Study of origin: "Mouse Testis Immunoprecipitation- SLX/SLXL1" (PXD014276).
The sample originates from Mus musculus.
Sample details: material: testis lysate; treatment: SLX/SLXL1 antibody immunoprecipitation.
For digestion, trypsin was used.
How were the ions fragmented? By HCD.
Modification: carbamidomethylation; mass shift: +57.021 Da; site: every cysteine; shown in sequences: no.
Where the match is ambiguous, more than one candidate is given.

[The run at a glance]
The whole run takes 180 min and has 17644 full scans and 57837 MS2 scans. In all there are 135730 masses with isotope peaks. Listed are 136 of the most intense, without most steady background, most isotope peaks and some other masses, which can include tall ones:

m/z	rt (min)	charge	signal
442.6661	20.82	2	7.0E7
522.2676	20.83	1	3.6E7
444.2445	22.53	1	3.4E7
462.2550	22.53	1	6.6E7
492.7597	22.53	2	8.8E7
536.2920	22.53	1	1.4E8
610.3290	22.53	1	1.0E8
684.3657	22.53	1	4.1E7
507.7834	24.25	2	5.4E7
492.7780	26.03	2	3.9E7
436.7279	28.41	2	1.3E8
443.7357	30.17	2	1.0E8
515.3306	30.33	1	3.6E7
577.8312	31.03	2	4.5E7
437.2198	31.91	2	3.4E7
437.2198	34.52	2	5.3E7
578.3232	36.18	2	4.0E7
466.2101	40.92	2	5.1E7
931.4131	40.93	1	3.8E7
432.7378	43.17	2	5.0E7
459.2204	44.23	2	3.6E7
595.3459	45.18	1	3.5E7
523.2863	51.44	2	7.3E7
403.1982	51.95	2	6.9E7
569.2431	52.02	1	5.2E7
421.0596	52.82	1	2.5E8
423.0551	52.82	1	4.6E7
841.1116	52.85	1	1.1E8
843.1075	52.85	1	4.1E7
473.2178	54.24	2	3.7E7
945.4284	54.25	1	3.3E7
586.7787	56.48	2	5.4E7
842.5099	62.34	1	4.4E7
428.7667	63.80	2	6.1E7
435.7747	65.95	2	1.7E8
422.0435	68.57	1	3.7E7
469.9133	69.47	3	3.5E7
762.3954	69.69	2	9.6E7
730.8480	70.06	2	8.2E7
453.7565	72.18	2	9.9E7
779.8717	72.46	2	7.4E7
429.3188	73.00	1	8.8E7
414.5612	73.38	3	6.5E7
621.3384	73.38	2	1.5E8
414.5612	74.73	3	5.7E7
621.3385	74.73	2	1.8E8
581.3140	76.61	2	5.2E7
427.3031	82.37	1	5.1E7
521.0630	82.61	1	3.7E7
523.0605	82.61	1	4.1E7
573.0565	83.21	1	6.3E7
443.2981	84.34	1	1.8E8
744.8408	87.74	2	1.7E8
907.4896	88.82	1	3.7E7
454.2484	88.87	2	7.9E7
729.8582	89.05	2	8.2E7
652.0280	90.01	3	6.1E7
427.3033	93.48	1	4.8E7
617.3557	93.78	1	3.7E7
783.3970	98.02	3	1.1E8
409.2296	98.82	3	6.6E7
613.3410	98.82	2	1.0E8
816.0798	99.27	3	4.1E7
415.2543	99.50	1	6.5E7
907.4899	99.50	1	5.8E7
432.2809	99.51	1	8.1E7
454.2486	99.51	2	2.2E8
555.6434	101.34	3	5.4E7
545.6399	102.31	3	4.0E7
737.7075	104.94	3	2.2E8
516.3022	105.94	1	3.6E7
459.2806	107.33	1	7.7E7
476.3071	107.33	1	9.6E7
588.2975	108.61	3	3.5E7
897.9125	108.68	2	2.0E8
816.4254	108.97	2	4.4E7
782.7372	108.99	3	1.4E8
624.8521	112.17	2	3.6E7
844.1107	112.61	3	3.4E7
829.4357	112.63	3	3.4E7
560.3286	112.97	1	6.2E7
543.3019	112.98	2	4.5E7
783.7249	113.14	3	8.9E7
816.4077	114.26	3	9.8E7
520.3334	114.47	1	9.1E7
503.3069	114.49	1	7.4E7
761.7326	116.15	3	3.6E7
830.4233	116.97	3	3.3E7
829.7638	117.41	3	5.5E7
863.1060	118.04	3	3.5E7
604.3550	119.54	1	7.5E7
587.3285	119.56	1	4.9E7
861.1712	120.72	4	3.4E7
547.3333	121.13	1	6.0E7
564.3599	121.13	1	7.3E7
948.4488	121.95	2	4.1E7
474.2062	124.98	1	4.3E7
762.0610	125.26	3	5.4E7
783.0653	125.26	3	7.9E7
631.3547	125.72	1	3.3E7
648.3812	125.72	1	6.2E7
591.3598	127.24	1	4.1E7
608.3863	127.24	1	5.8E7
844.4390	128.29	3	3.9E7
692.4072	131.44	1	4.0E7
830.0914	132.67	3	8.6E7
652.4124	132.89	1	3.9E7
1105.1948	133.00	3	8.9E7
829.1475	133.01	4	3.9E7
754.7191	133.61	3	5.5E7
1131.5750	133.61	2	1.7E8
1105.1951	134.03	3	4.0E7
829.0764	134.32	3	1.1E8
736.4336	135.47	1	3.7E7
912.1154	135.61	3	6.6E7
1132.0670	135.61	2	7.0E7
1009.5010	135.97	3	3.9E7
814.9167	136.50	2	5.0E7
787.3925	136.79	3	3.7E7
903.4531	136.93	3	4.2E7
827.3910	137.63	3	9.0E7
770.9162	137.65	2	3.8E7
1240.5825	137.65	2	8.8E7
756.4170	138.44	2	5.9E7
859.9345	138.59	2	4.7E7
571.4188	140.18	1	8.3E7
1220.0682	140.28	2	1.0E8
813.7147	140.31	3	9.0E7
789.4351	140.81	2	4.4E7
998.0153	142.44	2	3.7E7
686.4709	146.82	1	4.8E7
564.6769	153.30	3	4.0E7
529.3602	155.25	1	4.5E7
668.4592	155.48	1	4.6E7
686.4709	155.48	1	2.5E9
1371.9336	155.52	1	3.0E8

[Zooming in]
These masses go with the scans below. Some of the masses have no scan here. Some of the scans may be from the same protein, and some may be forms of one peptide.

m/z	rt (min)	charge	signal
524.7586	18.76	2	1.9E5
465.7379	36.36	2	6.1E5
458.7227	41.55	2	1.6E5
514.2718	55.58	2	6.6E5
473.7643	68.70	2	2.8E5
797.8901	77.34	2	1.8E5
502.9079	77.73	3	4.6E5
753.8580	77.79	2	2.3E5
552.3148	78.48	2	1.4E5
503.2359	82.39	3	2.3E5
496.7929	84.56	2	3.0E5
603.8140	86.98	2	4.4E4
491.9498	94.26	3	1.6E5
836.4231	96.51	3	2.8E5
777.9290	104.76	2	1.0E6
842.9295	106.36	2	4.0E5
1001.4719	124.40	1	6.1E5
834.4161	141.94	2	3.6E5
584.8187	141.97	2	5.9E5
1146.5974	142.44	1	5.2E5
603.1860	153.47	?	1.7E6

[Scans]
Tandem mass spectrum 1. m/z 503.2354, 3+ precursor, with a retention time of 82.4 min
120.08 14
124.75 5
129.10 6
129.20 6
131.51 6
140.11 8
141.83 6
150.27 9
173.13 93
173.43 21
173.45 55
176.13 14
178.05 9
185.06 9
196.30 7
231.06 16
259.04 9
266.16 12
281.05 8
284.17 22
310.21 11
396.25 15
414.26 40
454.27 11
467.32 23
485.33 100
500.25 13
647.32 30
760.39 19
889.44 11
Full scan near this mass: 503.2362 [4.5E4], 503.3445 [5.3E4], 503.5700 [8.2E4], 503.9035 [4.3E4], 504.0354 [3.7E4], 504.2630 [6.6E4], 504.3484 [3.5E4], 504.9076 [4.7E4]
Sequence: SLDDSTELFTN(+0.98)HK, 90%
Source protein: Protein PTHB1 (Bbs9, Q811G0)
Annotation: 120.08 -> imm. F, 129.10 -> y1-H2O, 173.13 -> a2, 266.16 -> y2-H2O, 284.17 -> y2, 500.25 -> y4, 647.32 -> y5, 760.39 -> y6, 889.44 -> y7

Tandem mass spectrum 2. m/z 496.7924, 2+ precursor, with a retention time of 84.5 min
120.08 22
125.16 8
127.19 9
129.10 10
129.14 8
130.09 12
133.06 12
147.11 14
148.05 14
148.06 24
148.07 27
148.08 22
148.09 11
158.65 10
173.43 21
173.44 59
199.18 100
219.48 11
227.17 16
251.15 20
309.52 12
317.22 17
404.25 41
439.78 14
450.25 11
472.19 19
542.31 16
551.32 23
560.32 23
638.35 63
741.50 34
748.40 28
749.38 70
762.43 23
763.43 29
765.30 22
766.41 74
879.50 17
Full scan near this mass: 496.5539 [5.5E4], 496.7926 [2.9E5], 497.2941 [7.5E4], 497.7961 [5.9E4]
Sequence: LLQSFSGLK, 99%
Source protein: Protein PTHB1 (Bbs9, Q811G0)
Annotation: 120.08 -> imm. F, 129.10 -> y1-H2O, 130.09 -> y1-NH3, 147.11 -> y1, 199.18 -> a2, 227.17 -> b2, 317.22 -> y3, 404.25 -> y4, 551.32 -> y5, 638.35 -> y6, 748.40 -> y7-H2O, 749.38 -> y7-NH3, 766.41 -> y7, 879.50 -> y8

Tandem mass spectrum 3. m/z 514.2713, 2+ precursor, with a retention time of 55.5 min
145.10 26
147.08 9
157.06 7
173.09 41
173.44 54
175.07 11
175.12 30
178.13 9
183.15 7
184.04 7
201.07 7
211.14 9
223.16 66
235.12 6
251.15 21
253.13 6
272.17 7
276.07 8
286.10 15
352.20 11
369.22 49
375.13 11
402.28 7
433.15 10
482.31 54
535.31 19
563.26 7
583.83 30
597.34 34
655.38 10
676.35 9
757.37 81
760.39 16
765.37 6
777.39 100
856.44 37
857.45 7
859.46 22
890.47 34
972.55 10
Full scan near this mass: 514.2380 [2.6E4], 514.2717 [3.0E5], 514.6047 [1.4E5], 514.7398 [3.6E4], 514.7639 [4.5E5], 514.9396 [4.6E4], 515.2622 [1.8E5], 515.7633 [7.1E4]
Sequence: HITLLCDR, 99%
Source protein: Protein PTHB1 (Bbs9, Q811G0)
Annotation: 175.12 -> y1, 223.16 -> a2, 251.15 -> b2, 352.20 -> b3, 433.15 -> y3-NH3, 563.26 -> y4, 676.35 -> y5, 777.39 -> y6, 890.47 -> y7
Likely also present: TAVCDIPPR, 2+, precursor 514.76. Ions: 173.09 -> b2, 369.22 -> y3, 482.31 -> y4, 597.34 -> y5, 757.37 -> y6, 856.44 -> y7

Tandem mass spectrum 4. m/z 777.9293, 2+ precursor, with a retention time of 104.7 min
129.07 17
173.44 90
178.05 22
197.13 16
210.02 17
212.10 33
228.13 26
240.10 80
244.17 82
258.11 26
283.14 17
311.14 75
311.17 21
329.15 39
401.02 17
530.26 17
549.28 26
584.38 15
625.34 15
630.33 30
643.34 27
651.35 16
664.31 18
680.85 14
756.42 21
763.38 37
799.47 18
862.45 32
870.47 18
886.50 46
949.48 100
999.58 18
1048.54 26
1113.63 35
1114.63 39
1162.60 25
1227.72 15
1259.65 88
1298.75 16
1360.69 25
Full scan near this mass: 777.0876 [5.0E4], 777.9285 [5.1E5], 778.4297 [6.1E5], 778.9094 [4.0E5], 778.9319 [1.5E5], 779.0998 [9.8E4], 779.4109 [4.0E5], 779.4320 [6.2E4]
Sequence: EQALNLSSQLNIPK, 99%
Source protein: Protein PTHB1 (Bbs9, Q811G0)
Annotation: 240.10 -> b2-H2O, 244.17 -> y2, 258.11 -> b2, 311.14 -> b3-H2O, 329.15 -> b3, 584.38 -> y5, 651.35 -> b6-H2O, 799.47 -> y7, 886.50 -> y8, 999.58 -> y9, 1113.63 -> y10, 1114.63 -> y10 isotope
Likely also present: VPTPNVSVVDLTCR, 2+, precursor 778.91. Ions: 197.13 -> b2, 549.28 -> y4, 664.31 -> y5, 763.38 -> y6, 862.45 -> y7, 949.48 -> y8, 1048.54 -> y9, 1259.65 -> y11, 1360.69 -> y12

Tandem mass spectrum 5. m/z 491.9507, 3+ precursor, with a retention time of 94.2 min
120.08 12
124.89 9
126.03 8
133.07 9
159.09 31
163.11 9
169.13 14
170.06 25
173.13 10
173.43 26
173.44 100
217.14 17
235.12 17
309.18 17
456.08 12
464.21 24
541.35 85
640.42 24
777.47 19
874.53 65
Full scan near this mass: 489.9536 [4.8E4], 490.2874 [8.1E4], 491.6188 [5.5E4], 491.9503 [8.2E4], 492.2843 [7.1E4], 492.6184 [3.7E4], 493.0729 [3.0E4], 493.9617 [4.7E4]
Sequence: WATQLPHVPVAVR, 90%
Source protein: Protein PTHB1 (Bbs9, Q811G0)
Annotation: 159.09 -> imm. W, 235.12 -> internal PH, 541.35 -> y5, 640.42 -> y6, 777.47 -> y7, 874.53 -> y8

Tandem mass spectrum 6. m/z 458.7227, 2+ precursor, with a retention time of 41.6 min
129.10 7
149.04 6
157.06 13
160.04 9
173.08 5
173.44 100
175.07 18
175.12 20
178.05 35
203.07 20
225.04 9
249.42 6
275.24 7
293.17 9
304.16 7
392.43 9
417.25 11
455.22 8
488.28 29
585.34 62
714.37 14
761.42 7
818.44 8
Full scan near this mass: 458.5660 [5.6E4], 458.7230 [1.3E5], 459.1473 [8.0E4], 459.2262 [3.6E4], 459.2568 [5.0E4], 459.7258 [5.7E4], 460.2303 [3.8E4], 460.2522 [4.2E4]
Sequence: SDEPAIER, 99%
Source protein: Basal body-orientation factor 1 (Bbof1, Q3V079)
Annotation: 175.07 -> a2, 175.12 -> y1, 203.07 -> b2, 293.17 -> y5++, 304.16 -> y2, 417.25 -> y3, 488.28 -> y4, 585.34 -> y5, 714.37 -> y6

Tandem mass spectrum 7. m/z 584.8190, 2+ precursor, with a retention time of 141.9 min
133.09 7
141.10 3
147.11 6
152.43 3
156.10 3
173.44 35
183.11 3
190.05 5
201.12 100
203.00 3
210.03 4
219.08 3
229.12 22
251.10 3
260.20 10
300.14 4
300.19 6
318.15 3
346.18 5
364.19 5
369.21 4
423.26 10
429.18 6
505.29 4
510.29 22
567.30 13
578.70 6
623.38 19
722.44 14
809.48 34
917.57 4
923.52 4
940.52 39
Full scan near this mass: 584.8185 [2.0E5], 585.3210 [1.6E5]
Sequence: DIMSVLSYLK, 99%
Source protein: Basal body-orientation factor 1 (Bbof1, Q3V079)
Annotation: 147.11 -> y1, 201.12 -> a2, 219.08 -> internal MS, 229.12 -> b2, 251.10 -> internal SY, 260.20 -> y2, 300.14 -> internal MSV-H2O, 300.19 -> internal SVL, 318.15 -> internal MSV, 346.18 -> internal LSY-H2O, 364.19 -> internal LSY, 423.26 -> y3, 429.18 -> b4-H2O, 510.29 -> y4, 623.38 -> y5, 722.44 -> y6, 809.48 -> y7, 940.52 -> y8

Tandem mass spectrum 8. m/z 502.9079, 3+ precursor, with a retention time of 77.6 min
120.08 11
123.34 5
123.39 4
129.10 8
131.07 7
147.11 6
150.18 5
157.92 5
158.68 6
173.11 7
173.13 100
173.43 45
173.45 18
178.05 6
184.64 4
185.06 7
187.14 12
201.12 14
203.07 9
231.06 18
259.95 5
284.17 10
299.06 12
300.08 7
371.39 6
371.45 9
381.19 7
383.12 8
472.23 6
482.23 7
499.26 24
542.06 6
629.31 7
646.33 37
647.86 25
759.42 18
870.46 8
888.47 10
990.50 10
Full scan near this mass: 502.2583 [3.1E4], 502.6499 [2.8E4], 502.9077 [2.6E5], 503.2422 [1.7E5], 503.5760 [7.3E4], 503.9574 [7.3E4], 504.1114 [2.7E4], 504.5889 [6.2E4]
Compared with scan 1, the neutral mass is about 0.98 Da lighter. The peaks in common include scan 1's y2. Shifted by that mass: that scan's y4 to 499.26, y5 to 646.33, y6 to 759.42, y7 to 888.47.
Sequence: SLDDSTELFTNHK, 99%
Source protein: Protein PTHB1 (Bbs9, Q811G0)
Annotation: 120.08 -> imm. F, 129.10 -> y1-H2O, 147.11 -> y1, 173.13 -> a2, 185.06 -> internal DS-H2O, 201.12 -> b2, 203.07 -> internal DS, 231.06 -> internal DD, 284.17 -> y2, 381.19 -> y3-NH3, 482.23 -> y4-NH3, 499.26 -> y4, 629.31 -> y5-NH3, 646.33 -> y5, 759.42 -> y6, 870.46 -> y7-H2O, 888.47 -> y7

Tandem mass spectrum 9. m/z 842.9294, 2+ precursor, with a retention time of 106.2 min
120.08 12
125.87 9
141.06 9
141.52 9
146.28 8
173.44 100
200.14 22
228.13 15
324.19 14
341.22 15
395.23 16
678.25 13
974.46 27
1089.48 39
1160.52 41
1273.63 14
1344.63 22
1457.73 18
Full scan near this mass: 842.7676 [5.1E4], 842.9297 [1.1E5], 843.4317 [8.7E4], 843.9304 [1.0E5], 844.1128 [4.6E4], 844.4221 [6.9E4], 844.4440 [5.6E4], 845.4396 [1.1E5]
Sequence: QVIALADAIEENQDR, 90%
Source protein: Protein PTHB1 (Bbs9, Q811G0)
Annotation: 200.14 -> a2, 228.13 -> b2, 324.19 -> b3-NH3, 341.22 -> b3, 395.23 -> b4-NH3, 974.46 -> y8, 1089.48 -> y9, 1160.52 -> y10, 1344.63 -> y12, 1457.73 -> y13

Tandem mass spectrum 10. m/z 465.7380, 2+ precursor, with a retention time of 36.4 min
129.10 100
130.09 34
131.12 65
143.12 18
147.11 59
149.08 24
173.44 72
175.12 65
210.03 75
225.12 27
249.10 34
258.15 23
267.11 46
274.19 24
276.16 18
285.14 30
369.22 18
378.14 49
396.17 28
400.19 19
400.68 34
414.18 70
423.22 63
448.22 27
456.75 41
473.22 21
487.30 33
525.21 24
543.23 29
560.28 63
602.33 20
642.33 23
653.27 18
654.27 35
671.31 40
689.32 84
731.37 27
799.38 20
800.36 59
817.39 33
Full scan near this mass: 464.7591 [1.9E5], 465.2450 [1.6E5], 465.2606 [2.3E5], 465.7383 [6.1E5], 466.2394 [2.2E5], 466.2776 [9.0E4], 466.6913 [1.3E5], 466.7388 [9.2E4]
Sequence: LQEHFEK, 99%
Source protein: Protein PTHB1 (Bbs9, Q811G0)
Annotation: 129.10 -> y1-H2O, 130.09 -> y1-NH3, 147.11 -> y1, 225.12 -> b2-NH3, 258.15 -> y2-H2O, 276.16 -> y2, 396.17 -> internal EHF-H2O, 400.19 -> y6-H2O++, 400.68 -> y6-NH3++, 414.18 -> internal EHF, 423.22 -> y3, 560.28 -> y4, 671.31 -> y5-H2O, 689.32 -> y5, 799.38 -> y6-H2O, 800.36 -> y6-NH3, 817.39 -> y6

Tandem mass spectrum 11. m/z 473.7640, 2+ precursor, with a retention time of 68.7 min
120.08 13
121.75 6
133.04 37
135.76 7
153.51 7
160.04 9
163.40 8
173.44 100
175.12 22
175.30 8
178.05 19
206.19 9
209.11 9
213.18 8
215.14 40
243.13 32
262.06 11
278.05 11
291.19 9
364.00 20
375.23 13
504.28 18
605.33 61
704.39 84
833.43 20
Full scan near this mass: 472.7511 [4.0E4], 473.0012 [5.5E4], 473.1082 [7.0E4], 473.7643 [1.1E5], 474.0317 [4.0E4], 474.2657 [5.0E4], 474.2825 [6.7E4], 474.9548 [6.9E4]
Sequence: LEVTELSR, 99%
Source protein: Basal body-orientation factor 1 (Bbof1, Q3V079)
Annotation: 175.12 -> y1, 215.14 -> a2, 243.13 -> b2, 375.23 -> y3, 504.28 -> y4, 605.33 -> y5, 704.39 -> y6, 833.43 -> y7

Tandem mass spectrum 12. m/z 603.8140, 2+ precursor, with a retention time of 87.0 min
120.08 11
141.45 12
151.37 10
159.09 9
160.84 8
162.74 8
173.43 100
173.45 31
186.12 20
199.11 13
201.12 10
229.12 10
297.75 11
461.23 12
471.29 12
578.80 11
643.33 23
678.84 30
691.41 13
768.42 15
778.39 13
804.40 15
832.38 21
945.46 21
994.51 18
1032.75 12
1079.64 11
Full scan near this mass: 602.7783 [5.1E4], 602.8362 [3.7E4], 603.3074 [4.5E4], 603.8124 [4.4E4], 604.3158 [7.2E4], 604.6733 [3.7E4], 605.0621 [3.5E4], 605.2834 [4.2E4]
Sequence: VESLFCPQVK, 90%
Source protein: Fibrous sheath-interacting protein 2 (Fsip2, A2ARZ3)
Annotation: 120.08 -> imm. F, 201.12 -> a2, 229.12 -> b2, 471.29 -> y4, 778.39 -> y6

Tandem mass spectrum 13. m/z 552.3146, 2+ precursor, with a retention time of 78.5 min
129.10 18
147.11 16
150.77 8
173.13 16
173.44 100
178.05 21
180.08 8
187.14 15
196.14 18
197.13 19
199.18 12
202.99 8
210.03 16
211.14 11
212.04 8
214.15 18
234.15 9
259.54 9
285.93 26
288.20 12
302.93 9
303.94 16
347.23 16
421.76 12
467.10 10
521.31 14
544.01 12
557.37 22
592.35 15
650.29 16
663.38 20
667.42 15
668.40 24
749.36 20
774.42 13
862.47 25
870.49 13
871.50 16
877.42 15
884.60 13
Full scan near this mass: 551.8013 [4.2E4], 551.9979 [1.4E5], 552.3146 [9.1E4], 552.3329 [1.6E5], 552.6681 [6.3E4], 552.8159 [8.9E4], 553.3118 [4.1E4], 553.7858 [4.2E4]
Sequence: QIAQAAFNLK, 90%
Source protein: Basal body-orientation factor 1 (Bbof1, Q3V079)
Annotation: 129.10 -> y1-H2O, 147.11 -> y1, 214.15 -> a2, 521.31 -> y4, 592.35 -> y5, 663.38 -> y6, 774.42 -> y7-NH3, 862.47 -> y8

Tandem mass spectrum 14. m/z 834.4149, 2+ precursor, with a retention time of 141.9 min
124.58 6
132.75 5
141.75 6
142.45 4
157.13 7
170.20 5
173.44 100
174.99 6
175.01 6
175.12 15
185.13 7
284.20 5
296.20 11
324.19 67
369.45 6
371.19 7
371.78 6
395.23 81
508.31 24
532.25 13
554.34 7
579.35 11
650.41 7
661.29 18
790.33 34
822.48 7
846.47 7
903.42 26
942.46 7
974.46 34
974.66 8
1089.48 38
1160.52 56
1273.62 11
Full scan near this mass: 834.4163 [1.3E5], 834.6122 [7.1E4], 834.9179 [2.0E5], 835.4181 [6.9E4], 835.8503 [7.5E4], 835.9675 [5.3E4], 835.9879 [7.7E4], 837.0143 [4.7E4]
Relative to scan 9, the neutral mass is about 17.03 Da lighter. Shared peaks include that scan's y8, y9 and y10. Moved by the same mass: that scan's b3 to 324.19.
Sequence: (-17.03)-QVIALADAIEENQDR, 99%
Source protein: Protein PTHB1 (Bbs9, Q811G0)
Annotation: 157.13 -> internal IA-CO, 175.12 -> y1, 185.13 -> internal IA, 284.20 -> internal VIA, 296.20 -> a3, 324.19 -> b3, 371.19 -> internal ALAD, 395.23 -> b4, 508.31 -> b5, 532.25 -> y4, 579.35 -> b6, 661.29 -> y5, 790.33 -> y6, 903.42 -> y7, 974.46 -> y8, 1089.48 -> y9, 1160.52 -> y10, 1273.62 -> y11

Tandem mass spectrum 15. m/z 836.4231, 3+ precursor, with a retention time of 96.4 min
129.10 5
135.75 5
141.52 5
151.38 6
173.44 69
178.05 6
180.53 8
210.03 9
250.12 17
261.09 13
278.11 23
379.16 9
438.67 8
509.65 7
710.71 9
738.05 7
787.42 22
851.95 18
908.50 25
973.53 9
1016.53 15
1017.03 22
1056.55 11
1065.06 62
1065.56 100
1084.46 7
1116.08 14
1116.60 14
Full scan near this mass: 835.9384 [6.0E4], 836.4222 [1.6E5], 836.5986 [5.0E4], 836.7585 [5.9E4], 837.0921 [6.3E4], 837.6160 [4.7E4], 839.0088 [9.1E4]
Sequence: NYTPSELEGNAVVSYSRPTGIPR, 90%
Source protein: a variant or close relative of Protein PTHB1 (Bbs9, Q811G0)
Annotation: 250.12 -> a2, 261.09 -> b2-NH3, 278.11 -> b2, 379.16 -> b3, 787.42 -> y15++, 851.95 -> y16++, 908.50 -> y17++, 1016.53 -> y19++, 1017.03 -> y19++ isotope, 1056.55 -> y20-NH3++, 1065.06 -> y20++, 1065.56 -> y20++ isotope

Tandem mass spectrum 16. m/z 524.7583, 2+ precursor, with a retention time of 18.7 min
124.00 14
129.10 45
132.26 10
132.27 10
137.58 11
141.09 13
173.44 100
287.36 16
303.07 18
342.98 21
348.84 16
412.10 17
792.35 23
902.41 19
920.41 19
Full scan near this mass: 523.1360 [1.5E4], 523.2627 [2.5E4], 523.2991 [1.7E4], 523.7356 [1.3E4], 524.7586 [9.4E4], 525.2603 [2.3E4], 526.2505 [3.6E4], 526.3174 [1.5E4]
Sequence: KQEMEQQK, 90%
Source protein: Protein PTHB1 (Bbs9, Q811G0)
Annotation: 129.10 -> y1-H2O, 792.35 -> y6, 902.41 -> b7, 920.41 -> y7

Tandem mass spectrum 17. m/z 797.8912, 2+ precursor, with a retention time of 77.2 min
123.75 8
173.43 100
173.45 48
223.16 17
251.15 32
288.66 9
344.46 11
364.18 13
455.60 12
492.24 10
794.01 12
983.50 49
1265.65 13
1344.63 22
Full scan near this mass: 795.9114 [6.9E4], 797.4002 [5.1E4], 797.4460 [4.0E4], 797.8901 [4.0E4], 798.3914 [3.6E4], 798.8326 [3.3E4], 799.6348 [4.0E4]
Sequence: HLMTEPPMPEVSAR, 60%
Source protein: Protein PTHB1 (Bbs9, Q811G0), if the peptide is right
Annotation: 223.16 -> a2, 251.15 -> b2, 364.18 -> b3-H2O, 983.50 -> y9, 1344.63 -> y12

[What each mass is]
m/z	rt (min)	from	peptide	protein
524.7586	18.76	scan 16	KQEMEQQK	Bbs9
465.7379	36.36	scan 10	LQEHFEK	Bbs9
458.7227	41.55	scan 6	SDEPAIER	Bbof1
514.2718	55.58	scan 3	HITLLCDR	Bbs9
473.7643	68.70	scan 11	LEVTELSR	Bbof1
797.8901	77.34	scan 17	HLMTEPPMPEVSAR (uncertain)	Bbs9, if the peptide is right
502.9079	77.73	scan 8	SLDDSTELFTNHK	Bbs9
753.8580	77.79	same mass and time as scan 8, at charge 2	SLDDSTELFTNHK	Bbs9
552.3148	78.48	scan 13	QIAQAAFNLK	Bbof1
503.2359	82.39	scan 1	SLDDSTELFTN(+0.98)HK	Bbs9
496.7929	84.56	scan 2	LLQSFSGLK	Bbs9
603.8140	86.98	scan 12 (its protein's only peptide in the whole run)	VESLFCPQVK	Fsip2 (rests on one peptide)
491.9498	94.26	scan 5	WATQLPHVPVAVR	Bbs9
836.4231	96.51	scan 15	NYTPSELEGNAVVSYSRPTGIPR	a variant or close relative of Bbs9
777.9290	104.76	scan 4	EQALNLSSQLNIPK	Bbs9
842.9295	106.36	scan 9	QVIALADAIEENQDR	Bbs9
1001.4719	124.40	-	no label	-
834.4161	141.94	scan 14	(-17.03)-QVIALADAIEENQDR	Bbs9
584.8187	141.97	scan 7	DIMSVLSYLK	Bbof1
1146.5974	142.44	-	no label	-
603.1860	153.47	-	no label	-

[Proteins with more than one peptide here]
- Scans 1, 2, 3, 4, 5, 8, 9, 10, 14, 15 and 16: 9 peptides of Protein PTHB1 (Bbs9, Q811G0) or of its close relatives. Scan 17 may belong here too.
- Scans 6, 7, 11 and 13: 4 peptides of Basal body-orientation factor 1 (Bbof1, Q3V079). These scans cover residues 30-37, 49-56, 83-92 and 389-398 of its 533 residues.